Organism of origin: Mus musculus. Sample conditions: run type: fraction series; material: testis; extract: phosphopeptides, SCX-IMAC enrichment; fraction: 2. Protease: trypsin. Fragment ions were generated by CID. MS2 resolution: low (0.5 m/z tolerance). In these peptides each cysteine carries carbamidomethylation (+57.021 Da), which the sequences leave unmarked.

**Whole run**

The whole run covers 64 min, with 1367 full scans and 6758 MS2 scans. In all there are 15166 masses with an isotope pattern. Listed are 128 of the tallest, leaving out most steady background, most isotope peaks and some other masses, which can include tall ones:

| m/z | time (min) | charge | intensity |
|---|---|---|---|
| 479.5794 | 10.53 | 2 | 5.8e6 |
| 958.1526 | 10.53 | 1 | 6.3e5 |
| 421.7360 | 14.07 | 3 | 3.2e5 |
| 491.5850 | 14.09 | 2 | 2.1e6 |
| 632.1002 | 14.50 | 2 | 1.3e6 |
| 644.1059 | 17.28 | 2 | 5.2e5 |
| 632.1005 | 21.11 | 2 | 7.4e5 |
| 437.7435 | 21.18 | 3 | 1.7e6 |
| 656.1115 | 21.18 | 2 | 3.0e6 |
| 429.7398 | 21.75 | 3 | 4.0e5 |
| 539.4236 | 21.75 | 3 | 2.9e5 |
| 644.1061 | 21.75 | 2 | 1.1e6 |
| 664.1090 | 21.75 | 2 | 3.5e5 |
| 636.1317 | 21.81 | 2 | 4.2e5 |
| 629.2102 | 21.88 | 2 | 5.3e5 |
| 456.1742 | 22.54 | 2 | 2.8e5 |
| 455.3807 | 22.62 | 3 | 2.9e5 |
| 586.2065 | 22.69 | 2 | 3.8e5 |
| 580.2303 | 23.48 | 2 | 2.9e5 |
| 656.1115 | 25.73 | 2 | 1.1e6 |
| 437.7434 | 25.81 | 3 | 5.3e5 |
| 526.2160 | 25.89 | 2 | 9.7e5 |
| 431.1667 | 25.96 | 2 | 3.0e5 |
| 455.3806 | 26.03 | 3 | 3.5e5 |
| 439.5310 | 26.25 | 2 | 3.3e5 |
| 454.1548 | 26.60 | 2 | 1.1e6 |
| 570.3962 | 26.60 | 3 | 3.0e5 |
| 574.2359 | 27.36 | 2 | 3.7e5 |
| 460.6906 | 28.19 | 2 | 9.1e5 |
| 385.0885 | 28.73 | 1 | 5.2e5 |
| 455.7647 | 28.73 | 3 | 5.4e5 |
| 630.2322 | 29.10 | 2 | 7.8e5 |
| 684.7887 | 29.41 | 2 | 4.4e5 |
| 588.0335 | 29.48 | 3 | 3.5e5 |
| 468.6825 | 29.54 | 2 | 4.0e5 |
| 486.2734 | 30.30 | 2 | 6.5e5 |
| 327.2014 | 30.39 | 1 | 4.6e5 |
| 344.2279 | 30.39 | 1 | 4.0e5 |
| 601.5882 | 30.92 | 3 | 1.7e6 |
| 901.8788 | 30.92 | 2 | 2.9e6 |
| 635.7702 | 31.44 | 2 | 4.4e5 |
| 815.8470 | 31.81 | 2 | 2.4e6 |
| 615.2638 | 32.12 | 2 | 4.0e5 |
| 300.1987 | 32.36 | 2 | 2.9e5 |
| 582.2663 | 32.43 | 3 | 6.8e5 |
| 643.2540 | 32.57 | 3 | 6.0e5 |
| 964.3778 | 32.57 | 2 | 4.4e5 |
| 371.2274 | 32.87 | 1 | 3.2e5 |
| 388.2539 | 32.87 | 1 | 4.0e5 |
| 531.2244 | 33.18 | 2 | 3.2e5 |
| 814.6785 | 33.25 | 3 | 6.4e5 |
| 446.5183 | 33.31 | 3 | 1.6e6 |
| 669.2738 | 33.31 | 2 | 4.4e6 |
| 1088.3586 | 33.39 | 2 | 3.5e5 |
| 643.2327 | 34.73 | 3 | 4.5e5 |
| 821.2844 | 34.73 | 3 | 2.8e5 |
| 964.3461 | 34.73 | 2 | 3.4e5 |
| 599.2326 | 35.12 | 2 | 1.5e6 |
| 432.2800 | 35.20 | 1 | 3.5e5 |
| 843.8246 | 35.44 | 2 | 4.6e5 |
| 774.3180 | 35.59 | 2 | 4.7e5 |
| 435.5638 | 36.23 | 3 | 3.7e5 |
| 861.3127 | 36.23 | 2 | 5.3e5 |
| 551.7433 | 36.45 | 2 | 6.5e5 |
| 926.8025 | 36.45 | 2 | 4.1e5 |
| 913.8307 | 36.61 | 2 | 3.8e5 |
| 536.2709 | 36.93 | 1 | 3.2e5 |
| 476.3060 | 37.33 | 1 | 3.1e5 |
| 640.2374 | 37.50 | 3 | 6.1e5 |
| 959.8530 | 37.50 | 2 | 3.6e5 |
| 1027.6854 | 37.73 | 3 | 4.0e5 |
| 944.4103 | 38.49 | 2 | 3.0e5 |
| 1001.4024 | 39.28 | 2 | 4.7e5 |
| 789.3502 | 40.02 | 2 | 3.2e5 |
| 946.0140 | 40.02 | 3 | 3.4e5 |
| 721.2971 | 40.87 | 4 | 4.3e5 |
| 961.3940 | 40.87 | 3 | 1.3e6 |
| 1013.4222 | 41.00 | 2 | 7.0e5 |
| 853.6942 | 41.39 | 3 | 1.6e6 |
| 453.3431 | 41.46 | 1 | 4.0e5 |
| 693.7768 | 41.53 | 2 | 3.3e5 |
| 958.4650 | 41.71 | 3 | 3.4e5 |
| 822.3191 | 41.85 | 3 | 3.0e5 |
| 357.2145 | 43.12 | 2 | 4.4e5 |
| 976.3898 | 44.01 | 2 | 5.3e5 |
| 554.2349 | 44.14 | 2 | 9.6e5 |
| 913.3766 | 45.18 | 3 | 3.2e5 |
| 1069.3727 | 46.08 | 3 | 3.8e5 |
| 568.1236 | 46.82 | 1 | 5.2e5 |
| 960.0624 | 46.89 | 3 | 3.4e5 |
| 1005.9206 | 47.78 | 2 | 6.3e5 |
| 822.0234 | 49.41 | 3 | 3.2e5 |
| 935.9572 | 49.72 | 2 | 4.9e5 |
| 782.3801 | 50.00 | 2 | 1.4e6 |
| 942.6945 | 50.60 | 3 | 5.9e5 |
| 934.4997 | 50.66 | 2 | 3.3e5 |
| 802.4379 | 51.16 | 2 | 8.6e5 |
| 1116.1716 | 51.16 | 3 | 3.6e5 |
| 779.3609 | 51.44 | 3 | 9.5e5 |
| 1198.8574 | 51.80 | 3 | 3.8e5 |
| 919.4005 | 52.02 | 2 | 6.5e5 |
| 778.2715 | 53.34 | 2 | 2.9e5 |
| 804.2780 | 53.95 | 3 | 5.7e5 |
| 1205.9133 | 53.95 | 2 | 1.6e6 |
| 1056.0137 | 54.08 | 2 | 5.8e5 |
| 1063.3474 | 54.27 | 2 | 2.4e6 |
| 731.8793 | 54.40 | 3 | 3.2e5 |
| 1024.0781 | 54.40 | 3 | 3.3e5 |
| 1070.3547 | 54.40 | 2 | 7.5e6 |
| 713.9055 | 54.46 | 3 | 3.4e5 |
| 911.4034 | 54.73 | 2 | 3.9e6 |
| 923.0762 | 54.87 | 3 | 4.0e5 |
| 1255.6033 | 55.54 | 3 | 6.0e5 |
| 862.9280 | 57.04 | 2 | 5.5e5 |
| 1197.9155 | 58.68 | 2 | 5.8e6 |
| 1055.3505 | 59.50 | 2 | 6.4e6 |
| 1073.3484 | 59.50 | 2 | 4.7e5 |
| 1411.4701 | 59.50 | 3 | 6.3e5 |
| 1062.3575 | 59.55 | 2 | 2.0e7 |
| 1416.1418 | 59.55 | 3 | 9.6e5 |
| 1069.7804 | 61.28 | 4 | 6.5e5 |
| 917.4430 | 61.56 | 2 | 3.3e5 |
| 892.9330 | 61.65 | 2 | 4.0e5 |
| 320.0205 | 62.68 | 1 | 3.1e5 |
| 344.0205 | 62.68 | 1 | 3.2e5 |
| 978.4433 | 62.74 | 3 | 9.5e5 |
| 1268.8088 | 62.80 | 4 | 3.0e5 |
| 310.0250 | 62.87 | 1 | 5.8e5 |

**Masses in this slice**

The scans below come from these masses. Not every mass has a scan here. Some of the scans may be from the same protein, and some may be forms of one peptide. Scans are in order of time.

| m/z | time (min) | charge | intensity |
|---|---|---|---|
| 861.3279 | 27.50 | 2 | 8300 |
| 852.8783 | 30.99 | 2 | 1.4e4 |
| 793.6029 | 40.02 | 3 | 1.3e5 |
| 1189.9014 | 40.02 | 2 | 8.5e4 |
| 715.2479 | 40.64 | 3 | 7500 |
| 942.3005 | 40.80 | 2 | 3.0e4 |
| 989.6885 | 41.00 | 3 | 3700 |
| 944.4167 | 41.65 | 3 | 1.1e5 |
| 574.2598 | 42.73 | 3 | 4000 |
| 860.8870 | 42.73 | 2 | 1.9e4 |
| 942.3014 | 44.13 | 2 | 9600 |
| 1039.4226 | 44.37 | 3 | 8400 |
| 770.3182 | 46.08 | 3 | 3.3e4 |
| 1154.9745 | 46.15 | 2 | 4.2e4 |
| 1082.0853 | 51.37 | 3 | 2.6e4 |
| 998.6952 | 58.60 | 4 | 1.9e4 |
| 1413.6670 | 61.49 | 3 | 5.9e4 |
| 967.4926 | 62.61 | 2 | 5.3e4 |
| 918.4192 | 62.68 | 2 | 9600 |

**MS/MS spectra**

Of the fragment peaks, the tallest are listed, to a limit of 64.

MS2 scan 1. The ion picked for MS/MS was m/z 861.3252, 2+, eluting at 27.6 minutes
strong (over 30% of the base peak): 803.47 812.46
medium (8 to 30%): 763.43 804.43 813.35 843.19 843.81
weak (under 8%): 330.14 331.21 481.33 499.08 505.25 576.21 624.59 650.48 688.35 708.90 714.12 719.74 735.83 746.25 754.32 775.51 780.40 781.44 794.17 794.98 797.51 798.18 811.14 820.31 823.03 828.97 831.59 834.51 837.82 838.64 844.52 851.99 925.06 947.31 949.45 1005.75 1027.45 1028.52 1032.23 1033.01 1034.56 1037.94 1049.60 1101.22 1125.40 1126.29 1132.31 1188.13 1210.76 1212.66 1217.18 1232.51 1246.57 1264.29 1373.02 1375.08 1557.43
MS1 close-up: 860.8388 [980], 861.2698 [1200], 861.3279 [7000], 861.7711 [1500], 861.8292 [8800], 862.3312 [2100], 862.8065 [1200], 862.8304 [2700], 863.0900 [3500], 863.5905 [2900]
Likeliest peptide: APS(+79.97)SSSPGS(+79.97)PMASSPSK (tentative); APSS(+79.97)SSPGS(+79.97)PMASSPSK (speculative); APSSS(+79.97)SPGS(+79.97)PMASSPSK (speculative); APSSSS(+79.97)PGS(+79.97)PMASSPSK (speculative)
Localization is not certain.
From: Golgi-specific brefeldin A-resistance guanine nucleotide exchange factor 1 (Gbf1, Q6DFZ1)
Fragments explained for the first candidate: 505.25 (y5), 1028.52 (y10), 1125.40 (y11), 1027.45 (y11-H3PO4), 499.08 (b6-H3PO4), 820.31 (b9-H3PO4), 812.46 (precursor-H3PO4^2+), 1126.29 (y11 isotope)

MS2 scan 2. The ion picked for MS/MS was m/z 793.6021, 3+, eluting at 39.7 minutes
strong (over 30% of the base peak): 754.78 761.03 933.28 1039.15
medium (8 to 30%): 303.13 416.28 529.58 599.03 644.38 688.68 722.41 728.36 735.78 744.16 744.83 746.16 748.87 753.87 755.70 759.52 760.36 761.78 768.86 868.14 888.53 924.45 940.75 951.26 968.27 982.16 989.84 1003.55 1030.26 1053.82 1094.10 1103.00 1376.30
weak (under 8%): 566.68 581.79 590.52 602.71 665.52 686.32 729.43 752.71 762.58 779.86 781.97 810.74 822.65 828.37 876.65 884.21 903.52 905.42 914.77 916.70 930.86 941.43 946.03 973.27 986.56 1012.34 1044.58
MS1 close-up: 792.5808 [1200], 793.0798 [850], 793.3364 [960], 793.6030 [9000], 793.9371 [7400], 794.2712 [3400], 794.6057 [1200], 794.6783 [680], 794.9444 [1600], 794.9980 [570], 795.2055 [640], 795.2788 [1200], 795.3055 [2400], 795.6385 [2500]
Likeliest peptide: RTS(+79.97)S(+79.97)DDES(+79.97)EEDEDDLLQR (tentative); RT(+79.97)SS(+79.97)DDES(+79.97)EEDEDDLLQR (speculative); RT(+79.97)S(+79.97)SDDES(+79.97)EEDEDDLLQR (speculative)
Localization is not certain.
From: U3 small nucleolar RNA-associated protein 18 homolog (Utp18, Q5SSI6)
Fragments explained for the first candidate: 303.13 (y2), 416.28 (y3), 529.58 (y4), 644.38 (y5), 759.52 (y6), 888.53 (y7), 1003.55 (y8), 566.68 (y9^2+), 951.26 (b7), 1376.30 (b10), 688.68 (b10^2+), 746.16 (b11^2+), 810.74 (b12^2+), 868.14 (b13^2+), 982.16 (b15^2+), 1039.15 (b16^2+), 986.56 (y8-NH3), 1012.34 (y16-H3PO4^2+), 876.65 (b14-H3PO4^2+), 916.70 (b14-H2O^2+), 973.27 (b15-H2O^2+), 989.84 (b16-H3PO4^2+), 1053.82 (b17-H3PO4^2+), 1094.10 (b17-H2O^2+), 933.28 (b15-H3PO4^2+ or b7-H2O), 1103.00 (b17^2+ or y17-H2O^2+), 761.03 (precursor-H3PO4^3+)

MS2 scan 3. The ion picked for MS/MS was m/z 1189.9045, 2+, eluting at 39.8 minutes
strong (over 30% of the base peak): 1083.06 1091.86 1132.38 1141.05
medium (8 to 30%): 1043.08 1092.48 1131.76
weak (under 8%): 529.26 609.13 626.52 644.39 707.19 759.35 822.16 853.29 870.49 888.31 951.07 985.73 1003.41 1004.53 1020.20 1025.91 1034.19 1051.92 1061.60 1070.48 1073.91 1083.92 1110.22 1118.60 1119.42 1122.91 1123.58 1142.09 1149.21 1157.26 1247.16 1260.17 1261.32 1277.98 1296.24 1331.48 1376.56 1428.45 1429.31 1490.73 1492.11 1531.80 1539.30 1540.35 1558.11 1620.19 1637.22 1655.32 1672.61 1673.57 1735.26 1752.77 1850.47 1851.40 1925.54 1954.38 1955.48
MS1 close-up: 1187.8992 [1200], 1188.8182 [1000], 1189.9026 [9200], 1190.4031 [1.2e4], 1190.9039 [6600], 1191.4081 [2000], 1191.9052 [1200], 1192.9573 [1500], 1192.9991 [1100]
Likeliest peptide: RTS(+79.97)S(+79.97)DDES(+79.97)EEDEDDLLQR (tentative); RT(+79.97)S(+79.97)SDDES(+79.97)EEDEDDLLQR (speculative); RT(+79.97)SS(+79.97)DDES(+79.97)EEDEDDLLQR (speculative)
Localization is not certain.
From: U3 small nucleolar RNA-associated protein 18 homolog (Utp18, Q5SSI6)
Fragments explained for the first candidate: 529.26 (y4), 644.39 (y5), 759.35 (y6), 888.31 (y7), 1003.41 (y8), 1132.38 (y9), 1428.45 (y11), 1954.38 (y15), 707.19 (b5), 822.16 (b6), 951.07 (b7), 1735.26 (b13), 1850.47 (b14), 1539.30 (y12-H2O), 609.13 (b5-H3PO4), 853.29 (b7-H3PO4), 1020.20 (b8-H3PO4), 1149.21 (b9-H3PO4), 1141.05 (precursor-H3PO4^2+), 1004.53 (y8 isotope), 1429.31 (y11 isotope), 1540.35 (y12-H2O isotope), 1851.40 (b14 isotope), 1955.48 (y15 isotope)

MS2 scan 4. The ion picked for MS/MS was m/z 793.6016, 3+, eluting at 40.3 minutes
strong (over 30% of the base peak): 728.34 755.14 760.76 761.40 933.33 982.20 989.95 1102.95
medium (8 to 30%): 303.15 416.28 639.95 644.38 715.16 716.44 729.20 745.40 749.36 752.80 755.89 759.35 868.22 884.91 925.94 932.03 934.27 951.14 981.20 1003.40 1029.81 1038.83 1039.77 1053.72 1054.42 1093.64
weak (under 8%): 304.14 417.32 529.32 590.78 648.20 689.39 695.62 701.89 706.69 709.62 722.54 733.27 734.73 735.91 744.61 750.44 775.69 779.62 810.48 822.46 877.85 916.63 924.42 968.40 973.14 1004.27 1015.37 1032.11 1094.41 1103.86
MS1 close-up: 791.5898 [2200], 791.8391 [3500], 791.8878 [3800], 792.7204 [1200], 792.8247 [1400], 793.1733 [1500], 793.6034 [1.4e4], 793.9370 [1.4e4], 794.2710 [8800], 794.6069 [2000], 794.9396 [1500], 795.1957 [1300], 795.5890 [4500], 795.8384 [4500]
Likeliest peptide: RTS(+79.97)S(+79.97)DDES(+79.97)EEDEDDLLQR (tentative); RT(+79.97)S(+79.97)SDDES(+79.97)EEDEDDLLQR (speculative); RT(+79.97)SS(+79.97)DDES(+79.97)EEDEDDLLQR (speculative)
Localization is not certain.
From: U3 small nucleolar RNA-associated protein 18 homolog (Utp18, Q5SSI6)
Fragments explained for the first candidate: 303.15 (y2), 416.28 (y3), 529.32 (y4), 644.38 (y5), 759.35 (y6), 1003.40 (y8), 715.16 (y11^2+), 951.14 (b7), 868.22 (b13^2+), 925.94 (b14^2+), 982.20 (b15^2+), 1038.83 (b16^2+), 1102.95 (b17^2+), 639.95 (b10-H3PO4^2+), 933.33 (b15-H3PO4^2+), 989.95 (b16-H3PO4^2+), 1029.81 (b16-H2O^2+), 1053.72 (b17-H3PO4^2+), 761.40 (precursor-H3PO4^3+), 417.32 (y3 isotope), 1004.27 (y8 isotope)

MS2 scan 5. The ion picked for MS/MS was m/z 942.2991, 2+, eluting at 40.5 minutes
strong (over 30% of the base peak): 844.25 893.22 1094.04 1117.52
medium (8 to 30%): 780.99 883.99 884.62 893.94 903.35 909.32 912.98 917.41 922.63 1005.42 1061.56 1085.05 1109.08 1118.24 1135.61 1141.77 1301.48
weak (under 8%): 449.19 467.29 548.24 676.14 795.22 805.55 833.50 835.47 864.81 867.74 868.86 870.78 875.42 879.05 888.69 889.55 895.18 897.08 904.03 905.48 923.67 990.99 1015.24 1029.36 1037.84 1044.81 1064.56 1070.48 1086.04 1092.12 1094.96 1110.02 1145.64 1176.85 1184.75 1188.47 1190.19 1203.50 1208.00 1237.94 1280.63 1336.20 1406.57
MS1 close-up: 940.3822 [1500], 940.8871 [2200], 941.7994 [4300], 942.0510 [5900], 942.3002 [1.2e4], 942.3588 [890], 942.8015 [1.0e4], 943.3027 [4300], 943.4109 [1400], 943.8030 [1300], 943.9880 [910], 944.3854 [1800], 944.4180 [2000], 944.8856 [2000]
Likeliest peptide: FSVDVKEAET(+79.97)DS(+79.97)DS(+79.97)D (firm)
From: U5 small nuclear ribonucleoprotein 200 kDa helicase (Snrnp200, Q6P4T2)
Peaks accounted for: 879.05 (y6), 1336.20 (y10), 449.19 (b4), 548.24 (b5), 805.55 (b7), 1005.42 (b9), 1301.48 (b11), 780.99 (y6-H3PO4), 1190.19 (y9-H2O), 1203.50 (b11-H3PO4), 893.22 (precursor-H3PO4^2+)

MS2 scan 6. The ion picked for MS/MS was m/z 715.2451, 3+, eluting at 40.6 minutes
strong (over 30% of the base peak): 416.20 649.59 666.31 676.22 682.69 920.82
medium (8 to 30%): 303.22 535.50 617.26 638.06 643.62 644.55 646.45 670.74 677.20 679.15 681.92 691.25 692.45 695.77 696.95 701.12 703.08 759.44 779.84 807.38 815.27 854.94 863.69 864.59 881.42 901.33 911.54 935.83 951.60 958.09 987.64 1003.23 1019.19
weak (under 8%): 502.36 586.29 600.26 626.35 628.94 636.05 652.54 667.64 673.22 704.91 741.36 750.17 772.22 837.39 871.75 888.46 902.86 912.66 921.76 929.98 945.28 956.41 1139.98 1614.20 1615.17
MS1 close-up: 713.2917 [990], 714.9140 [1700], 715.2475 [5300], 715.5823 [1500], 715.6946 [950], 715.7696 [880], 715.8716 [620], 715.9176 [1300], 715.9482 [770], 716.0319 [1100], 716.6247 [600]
Likeliest peptide: TS(+79.97)SDDES(+79.97)EEDEDDLLQR as its M+1 isotope (speculative); TSS(+79.97)DDES(+79.97)EEDEDDLLQR as its M+1 isotope (speculative); T(+79.97)SSDDES(+79.97)EEDEDDLLQR as its M+1 isotope (speculative)
Localization is not certain.
From: U3 small nucleolar RNA-associated protein 18 homolog (Utp18, Q5SSI6)
Fragments explained for the first candidate: 303.22 (y2), 416.20 (y3), 759.44 (y6), 888.46 (y7), 1003.23 (y8), 502.36 (y8^2+), 586.29 (b5), 750.17 (b12^2+), 1614.20 (b13), 920.82 (b15^2+), 626.35 (y5-H2O), 617.26 (b6-H3PO4), 643.62 (b11-H3PO4^2+), 701.12 (b12-H3PO4^2+), 815.27 (b14-H3PO4^2+), 871.75 (b15-H3PO4^2+), 935.83 (b16-H3PO4^2+), 682.69 (precursor-H3PO4^3+), 1615.17 (b13 isotope)

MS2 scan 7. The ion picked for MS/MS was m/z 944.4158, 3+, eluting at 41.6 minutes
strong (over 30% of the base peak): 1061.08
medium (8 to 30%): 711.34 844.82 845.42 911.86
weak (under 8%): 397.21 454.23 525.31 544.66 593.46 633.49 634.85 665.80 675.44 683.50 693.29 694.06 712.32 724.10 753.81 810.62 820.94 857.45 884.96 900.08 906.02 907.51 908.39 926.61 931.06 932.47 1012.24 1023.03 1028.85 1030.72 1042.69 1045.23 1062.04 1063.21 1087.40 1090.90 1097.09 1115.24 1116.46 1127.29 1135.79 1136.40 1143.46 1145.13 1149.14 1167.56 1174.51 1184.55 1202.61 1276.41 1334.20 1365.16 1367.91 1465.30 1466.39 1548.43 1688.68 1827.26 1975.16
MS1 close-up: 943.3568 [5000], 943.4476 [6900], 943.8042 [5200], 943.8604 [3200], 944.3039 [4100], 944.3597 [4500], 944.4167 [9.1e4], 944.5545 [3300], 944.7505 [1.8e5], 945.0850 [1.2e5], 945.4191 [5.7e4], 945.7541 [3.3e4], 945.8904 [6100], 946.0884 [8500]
Likeliest peptide: LGEQGPEPGPT(+79.97)PPQT(+79.97)PT(+79.97)PPSTPPLAK (fair)
From: Rho GTPase-activating protein 17 (Arhgap17, Q3UIA2), if the peptide is right
Peaks accounted for: 525.31 (y5), 907.51 (y9), 593.46 (y11^2+), 1688.68 (y15), 844.82 (y15^2+), 1061.08 (y19^2+), 711.34 (b7), 1143.46 (b11), 693.29 (b7-H2O), 1145.13 (b21-H2O^2+), 911.86 (precursor-H3PO4^3+), 712.32 (b7 isotope), 908.39 (y9 isotope)

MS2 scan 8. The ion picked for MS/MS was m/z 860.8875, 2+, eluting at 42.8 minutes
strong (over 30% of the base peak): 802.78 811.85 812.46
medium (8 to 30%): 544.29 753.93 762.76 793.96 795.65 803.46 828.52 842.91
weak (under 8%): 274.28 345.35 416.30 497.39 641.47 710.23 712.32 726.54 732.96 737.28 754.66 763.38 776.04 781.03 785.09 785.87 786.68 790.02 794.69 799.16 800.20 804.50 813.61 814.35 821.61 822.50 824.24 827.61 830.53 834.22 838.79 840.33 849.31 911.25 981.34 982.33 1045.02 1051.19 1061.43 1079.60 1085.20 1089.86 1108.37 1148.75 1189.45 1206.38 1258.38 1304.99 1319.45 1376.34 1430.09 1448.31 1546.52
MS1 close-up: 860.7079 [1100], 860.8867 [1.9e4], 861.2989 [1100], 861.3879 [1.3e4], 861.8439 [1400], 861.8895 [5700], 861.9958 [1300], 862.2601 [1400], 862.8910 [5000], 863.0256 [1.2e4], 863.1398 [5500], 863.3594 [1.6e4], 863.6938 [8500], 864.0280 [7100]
Likeliest peptide: LGSSGLGS(+79.97)ASS(+79.97)IQAAVR (good); LGSSGLGS(+79.97)AS(+79.97)SIQAAVR (speculative)
Localization is not certain.
From: E3 ubiquitin-protein ligase HUWE1 (Huwe1, Q7TMY8)
Fragments explained for the first candidate: 274.28 (y2), 416.30 (y4), 544.29 (y5), 824.24 (y7), 911.25 (y8), 982.33 (y9), 1206.38 (y11), 1319.45 (y12), 1546.52 (b16), 726.54 (y7-H3PO4), 1108.37 (y11-H3PO4), 1189.45 (y11-NH3), 497.39 (b6-H2O), 712.32 (b9-H3PO4), 799.16 (b10-H3PO4), 1079.60 (b12-H3PO4), 795.65 (y16-H2O^2+ or y16-NH3^2+), 811.85 (precursor-H3PO4^2+), 800.20 (b10-H3PO4 isotope)

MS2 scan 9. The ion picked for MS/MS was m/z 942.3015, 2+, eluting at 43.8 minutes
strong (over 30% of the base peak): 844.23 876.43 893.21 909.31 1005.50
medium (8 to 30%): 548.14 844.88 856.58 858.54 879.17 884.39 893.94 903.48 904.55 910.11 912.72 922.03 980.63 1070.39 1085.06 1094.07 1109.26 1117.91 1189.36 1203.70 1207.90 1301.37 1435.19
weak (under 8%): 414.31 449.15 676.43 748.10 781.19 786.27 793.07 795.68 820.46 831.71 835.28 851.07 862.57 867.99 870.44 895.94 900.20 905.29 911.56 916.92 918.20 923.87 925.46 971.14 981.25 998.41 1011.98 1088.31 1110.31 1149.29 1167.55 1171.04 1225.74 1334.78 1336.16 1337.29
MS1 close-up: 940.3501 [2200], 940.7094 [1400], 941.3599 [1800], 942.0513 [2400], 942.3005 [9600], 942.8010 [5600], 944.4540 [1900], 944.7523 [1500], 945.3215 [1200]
Same precursor as scan 5, but 3 min later. Recurring here: that scan's b4, b5, b9, b11, y6 and y10.
Likeliest peptide: FSVDVKEAET(+79.97)DS(+79.97)DS(+79.97)D (good)
From: U5 small nuclear ribonucleoprotein 200 kDa helicase (Snrnp200, Q6P4T2)
Peaks accounted for: 879.17 (y6), 1207.90 (y9), 1336.16 (y10), 1435.19 (y11), 449.15 (b4), 548.14 (b5), 676.43 (b6), 876.43 (b8), 1005.50 (b9), 1301.37 (b11), 781.19 (y6-H3PO4), 981.25 (y8-H3PO4), 1088.31 (b10-H3PO4), 893.21 (precursor-H3PO4^2+)

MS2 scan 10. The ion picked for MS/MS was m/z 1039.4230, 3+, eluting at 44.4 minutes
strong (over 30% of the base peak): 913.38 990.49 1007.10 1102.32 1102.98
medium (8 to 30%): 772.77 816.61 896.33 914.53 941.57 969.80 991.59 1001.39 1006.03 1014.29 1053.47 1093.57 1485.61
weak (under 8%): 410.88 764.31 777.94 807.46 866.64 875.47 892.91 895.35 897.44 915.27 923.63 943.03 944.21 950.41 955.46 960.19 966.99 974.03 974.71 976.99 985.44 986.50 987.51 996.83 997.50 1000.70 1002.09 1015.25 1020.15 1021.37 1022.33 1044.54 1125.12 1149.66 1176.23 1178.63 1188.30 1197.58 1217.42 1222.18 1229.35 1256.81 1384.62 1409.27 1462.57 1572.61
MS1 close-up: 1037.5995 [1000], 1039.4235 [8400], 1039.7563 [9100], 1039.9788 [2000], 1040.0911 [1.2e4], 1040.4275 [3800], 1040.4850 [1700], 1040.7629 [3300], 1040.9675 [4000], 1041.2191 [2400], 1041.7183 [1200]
Likeliest peptide: ANGGWQEAVTPSSVTS(+79.97)PTEGPGSVHSDTS(+79.97)N (speculative); ANGGWQEAVTPSSVTSPT(+79.97)EGPGSVHSDTS(+79.97)N (speculative); ANGGWQEAVTPSSVTS(+79.97)PTEGPGSVHS(+79.97)DTSN (speculative); ANGGWQEAVTPSSVTS(+79.97)PTEGPGS(+79.97)VHSDTSN (speculative)
Localization is not certain.
From: Pre-B-cell leukemia transcription factor 2 (Pbx2, O35984), if the peptide is right
Fragments explained for the first candidate: 816.61 (y15^2+), 1102.32 (y21^2+), 913.38 (b9), 1014.29 (b10), 1384.62 (b14), 1485.61 (b15), 875.47 (b17^2+), 990.49 (b19^2+), 1053.47 (y21-H3PO4^2+), 895.35 (b9-H2O), 896.33 (b9-NH3), 777.94 (b16-H3PO4^2+), 941.57 (b19-H3PO4^2+), 969.80 (b20-H3PO4^2+), 1093.57 (y21-H2O^2+ or b11-H2O), 1007.10 (precursor-H3PO4^3+), 897.44 (b9-NH3 isotope), 914.53 (b9 isotope), 1015.25 (b10 isotope)

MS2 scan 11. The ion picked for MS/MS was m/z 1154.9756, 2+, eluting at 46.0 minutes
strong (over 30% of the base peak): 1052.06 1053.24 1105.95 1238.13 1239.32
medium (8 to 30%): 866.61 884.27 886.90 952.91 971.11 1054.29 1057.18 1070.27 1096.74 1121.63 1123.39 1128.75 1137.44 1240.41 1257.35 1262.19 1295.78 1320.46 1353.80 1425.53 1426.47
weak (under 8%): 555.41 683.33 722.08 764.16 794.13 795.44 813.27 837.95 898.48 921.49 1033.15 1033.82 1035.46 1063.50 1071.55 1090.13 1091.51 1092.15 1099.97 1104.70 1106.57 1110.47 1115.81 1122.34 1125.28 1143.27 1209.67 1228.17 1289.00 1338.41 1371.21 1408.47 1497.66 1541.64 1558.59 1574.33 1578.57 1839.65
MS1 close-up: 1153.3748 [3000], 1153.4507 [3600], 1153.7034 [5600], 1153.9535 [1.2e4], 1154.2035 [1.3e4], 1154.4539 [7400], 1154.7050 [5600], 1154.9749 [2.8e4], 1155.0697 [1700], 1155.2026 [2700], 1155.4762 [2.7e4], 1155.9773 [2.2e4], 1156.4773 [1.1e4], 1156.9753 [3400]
Likeliest peptide: (-17.03)-QPTCTELASVSVSQSS(+79.97)S(+79.97)LER (tentative); (-17.03)-QPTCTELASVSVSQS(+79.97)SS(+79.97)LER (speculative); (-17.03)-QPTCTELASVSVSQS(+79.97)S(+79.97)SLER (speculative)
Localization is not certain.
From: Acrosomal protein KIAA1210 (Kiaa1210, E9Q0C6), if the peptide is right
Fragments explained for the first candidate: 1053.24 (y8), 1239.32 (y10), 1338.41 (y11), 1425.53 (y12), 1839.65 (y16), 813.27 (b7), 884.27 (b8), 971.11 (b9), 1070.27 (b10), 1558.59 (b15), 1320.46 (y11-H2O), 1408.47 (y12-NH3), 1541.64 (b15-NH3), 1105.95 (precursor-H3PO4^2+), 1426.47 (y12 isotope)

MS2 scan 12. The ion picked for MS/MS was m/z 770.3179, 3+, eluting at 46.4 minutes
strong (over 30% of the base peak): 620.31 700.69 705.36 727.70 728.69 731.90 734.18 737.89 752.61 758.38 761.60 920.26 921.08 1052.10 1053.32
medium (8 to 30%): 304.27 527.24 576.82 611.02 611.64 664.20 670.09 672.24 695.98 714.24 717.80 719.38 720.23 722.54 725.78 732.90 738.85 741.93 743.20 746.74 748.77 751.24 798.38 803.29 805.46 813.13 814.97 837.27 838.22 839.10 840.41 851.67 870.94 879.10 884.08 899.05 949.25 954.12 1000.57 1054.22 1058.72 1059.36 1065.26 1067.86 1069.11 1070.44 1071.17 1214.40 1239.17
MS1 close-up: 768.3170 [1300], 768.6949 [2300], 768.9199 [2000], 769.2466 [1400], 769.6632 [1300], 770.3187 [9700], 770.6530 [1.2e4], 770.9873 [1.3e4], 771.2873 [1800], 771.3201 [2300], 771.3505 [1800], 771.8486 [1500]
Likeliest peptide: (-17.03)-QPTCTELASVSVSQSS(+79.97)S(+79.97)LER (fair); (-17.03)-QPTCTELASVSVSQS(+79.97)S(+79.97)SLER (speculative); (-17.03)-QPTCTELASVSVSQS(+79.97)SS(+79.97)LER (speculative)
Localization is not certain.
From: Acrosomal protein KIAA1210 (Kiaa1210, E9Q0C6)
Fragments explained for the first candidate: 304.27 (y2), 751.24 (y5), 838.22 (y6), 576.82 (y9^2+), 620.31 (y10^2+), 670.09 (y11^2+), 748.77 (y13^2+), 805.46 (y14^2+), 920.26 (y16^2+), 1000.57 (y17^2+), 813.13 (b7), 1070.44 (b10), 1067.86 (b19^2+), 949.25 (y7-NH3), 672.24 (b13^2+ or a6), 737.89 (precursor-H3PO4^3+), 839.10 (y6 isotope)

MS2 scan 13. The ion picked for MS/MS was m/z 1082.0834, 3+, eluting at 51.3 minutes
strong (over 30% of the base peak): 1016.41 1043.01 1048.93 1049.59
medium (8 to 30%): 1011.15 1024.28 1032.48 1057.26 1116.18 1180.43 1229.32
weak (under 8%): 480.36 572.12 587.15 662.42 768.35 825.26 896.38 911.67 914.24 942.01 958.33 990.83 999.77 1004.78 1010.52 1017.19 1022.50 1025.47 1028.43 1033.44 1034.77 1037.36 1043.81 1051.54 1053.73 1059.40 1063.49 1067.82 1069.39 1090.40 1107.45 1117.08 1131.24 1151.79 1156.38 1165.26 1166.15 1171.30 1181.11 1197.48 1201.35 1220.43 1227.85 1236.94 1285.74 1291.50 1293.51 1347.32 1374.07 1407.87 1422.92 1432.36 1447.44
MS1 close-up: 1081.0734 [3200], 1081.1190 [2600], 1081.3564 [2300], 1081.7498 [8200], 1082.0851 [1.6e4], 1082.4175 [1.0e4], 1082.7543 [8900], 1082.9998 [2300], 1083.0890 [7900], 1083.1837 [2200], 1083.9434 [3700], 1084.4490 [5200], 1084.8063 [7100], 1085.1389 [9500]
Likeliest peptide: unassigned

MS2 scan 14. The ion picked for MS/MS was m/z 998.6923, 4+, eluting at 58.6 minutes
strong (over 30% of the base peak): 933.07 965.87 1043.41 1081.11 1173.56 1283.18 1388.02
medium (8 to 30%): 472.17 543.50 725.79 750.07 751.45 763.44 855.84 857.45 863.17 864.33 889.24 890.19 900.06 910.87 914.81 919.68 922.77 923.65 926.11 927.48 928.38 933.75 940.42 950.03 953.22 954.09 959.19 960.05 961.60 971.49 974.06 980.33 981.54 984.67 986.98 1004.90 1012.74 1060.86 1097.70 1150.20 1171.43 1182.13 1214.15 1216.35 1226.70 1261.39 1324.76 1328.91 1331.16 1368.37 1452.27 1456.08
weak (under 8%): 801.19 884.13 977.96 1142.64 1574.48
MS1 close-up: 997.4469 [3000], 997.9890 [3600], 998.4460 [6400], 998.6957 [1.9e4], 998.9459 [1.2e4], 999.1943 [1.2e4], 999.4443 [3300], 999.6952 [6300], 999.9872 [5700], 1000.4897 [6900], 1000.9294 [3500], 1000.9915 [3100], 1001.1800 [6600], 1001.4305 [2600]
Likeliest peptide: none found

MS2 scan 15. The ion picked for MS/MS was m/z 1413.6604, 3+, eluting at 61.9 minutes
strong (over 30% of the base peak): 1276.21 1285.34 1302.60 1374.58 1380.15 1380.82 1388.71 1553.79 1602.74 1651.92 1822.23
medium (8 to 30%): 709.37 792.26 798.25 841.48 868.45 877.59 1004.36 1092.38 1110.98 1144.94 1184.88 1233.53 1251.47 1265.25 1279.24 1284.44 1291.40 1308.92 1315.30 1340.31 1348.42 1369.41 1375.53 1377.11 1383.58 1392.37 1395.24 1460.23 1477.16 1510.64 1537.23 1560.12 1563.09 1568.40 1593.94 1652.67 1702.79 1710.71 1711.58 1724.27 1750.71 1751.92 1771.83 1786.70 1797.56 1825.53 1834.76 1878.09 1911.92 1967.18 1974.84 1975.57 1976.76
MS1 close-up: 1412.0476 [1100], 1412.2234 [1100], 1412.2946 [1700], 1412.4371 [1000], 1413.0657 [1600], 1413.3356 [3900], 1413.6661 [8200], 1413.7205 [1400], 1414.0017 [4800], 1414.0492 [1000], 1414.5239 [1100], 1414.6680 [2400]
Likeliest peptide: LAEAPSPAPTPSPTPLEDFGLQTSAS(+79.97)PGRLS(+79.97)PDFVEELR as its M+2 isotope (speculative); LAEAPSPAPTPSPTPLEDFGLQTS(+79.97)ASPGRLS(+79.97)PDFVEELR as its M+2 isotope (speculative); LAEAPSPAPTPSPTPLEDFGLQT(+79.97)SASPGRLS(+79.97)PDFVEELR as its M+2 isotope (speculative)
Localization is not certain.
From: a variant or close relative of Protein scribble homolog (Scrib, Q80U72), if the peptide is right
Fragments explained for the first candidate: 792.26 (y6), 1004.36 (y8), 1284.44 (y10), 1233.53 (y21^2+), 1291.40 (y22^2+), 1560.12 (y27^2+), 1651.92 (y29^2+), 1750.71 (y31^2+), 1786.70 (y32^2+), 1834.76 (y33^2+), 1285.34 (y35^3+), 1308.92 (y36^3+), 1771.83 (b18), 1477.16 (b29^2+), 1975.57 (b37^2+), 1276.21 (y36-H3PO4^3+), 1568.40 (b31-H3PO4^2+), 709.37 (a8), 1602.74 (y29-H3PO4^2+ or y28^2+), 1878.09 (y35-H3PO4^2+ or y34^2+), 1380.82 (precursor-H3PO4^3+)

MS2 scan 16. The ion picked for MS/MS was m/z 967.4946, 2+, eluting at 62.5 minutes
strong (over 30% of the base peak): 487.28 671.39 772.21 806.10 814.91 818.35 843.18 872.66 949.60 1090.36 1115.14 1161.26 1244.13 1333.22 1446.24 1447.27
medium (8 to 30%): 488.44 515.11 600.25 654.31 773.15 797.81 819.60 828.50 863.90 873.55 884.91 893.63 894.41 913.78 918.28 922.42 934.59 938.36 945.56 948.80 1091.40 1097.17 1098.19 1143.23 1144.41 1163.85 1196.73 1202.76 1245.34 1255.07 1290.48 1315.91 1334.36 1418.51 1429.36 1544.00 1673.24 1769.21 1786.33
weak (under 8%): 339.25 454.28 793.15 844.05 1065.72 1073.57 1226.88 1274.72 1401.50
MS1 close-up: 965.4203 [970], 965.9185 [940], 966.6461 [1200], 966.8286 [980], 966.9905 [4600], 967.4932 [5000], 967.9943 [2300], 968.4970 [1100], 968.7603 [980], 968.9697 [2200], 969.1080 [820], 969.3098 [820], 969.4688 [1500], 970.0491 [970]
Likeliest peptide: (+43.01)-M(+15.99)DPLQEANGTFALNLLK (good)
From: Serpin B6 (Serpinb6, Q60854)
Peaks accounted for: 487.28 (y4), 600.25 (y5), 671.39 (y6), 818.35 (y7), 1090.36 (y10), 1161.26 (y11), 1290.48 (y12), 1418.51 (y13), 814.91 (y15^2+), 872.66 (y16^2+), 654.31 (y6-NH3), 1073.57 (y10-NH3), 1144.41 (y11-NH3), 1401.50 (y13-NH3), 1429.36 (b13-H2O), 488.44 (y4 isotope), 1091.40 (y10 isotope)

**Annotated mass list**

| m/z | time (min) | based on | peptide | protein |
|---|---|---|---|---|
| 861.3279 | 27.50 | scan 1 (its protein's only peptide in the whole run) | APS(+79.97)SSSPGS(+79.97)PMASSPSK (site uncertain) | Gbf1 (rests on one peptide) |
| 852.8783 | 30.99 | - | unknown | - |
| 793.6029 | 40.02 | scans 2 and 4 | RTS(+79.97)S(+79.97)DDES(+79.97)EEDEDDLLQR (site uncertain) | Utp18 |
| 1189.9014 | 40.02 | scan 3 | RTS(+79.97)S(+79.97)DDES(+79.97)EEDEDDLLQR (site uncertain) | Utp18 |
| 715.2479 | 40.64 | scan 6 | TS(+79.97)SDDES(+79.97)EEDEDDLLQR as its M+1 isotope (site uncertain) | Utp18 |
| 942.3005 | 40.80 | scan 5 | FSVDVKEAET(+79.97)DS(+79.97)DS(+79.97)D | Snrnp200 |
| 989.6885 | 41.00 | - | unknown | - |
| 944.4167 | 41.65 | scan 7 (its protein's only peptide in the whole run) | LGEQGPEPGPT(+79.97)PPQT(+79.97)PT(+79.97)PPSTPPLAK (uncertain) | Arhgap17, if the peptide is right (rests on one peptide) |
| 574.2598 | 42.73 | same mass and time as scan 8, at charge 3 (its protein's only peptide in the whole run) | LGSSGLGS(+79.97)ASS(+79.97)IQAAVR (site uncertain) | Huwe1 (rests on one peptide) |
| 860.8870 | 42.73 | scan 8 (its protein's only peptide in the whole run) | LGSSGLGS(+79.97)ASS(+79.97)IQAAVR (site uncertain) | Huwe1 (rests on one peptide) |
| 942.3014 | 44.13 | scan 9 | FSVDVKEAET(+79.97)DS(+79.97)DS(+79.97)D | Snrnp200 |
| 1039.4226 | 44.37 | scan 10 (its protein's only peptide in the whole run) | ANGGWQEAVTPSSVTS(+79.97)PTEGPGSVHSDTS(+79.97)N (only a guess) | Pbx2, if the peptide is right (rests on one peptide) |
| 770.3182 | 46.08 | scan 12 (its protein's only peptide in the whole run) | (-17.03)-QPTCTELASVSVSQSS(+79.97)S(+79.97)LER (site uncertain) | Kiaa1210 (rests on one peptide) |
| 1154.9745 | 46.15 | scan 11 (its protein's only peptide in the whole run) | (-17.03)-QPTCTELASVSVSQSS(+79.97)S(+79.97)LER (uncertain) | Kiaa1210, if the peptide is right (rests on one peptide) |
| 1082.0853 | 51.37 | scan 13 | unknown | - |
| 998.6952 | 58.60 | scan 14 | unknown | - |
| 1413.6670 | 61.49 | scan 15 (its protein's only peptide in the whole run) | LAEAPSPAPTPSPTPLEDFGLQTSAS(+79.97)PGRLS(+79.97)PDFVEELR as its M+2 isotope (only a guess) | a variant or close relative of Scrib, if the peptide is right (rests on one peptide) |
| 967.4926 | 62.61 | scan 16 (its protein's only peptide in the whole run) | (+43.01)-M(+15.99)DPLQEANGTFALNLLK | Serpinb6 (rests on one peptide) |
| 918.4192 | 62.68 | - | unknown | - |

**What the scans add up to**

- Scans 2, 3, 4 and 6: 2 peptides of U3 small nucleolar RNA-associated protein 18 homolog (Utp18, Q5SSI6). These scans cover residues 199-216 of its 552 residues.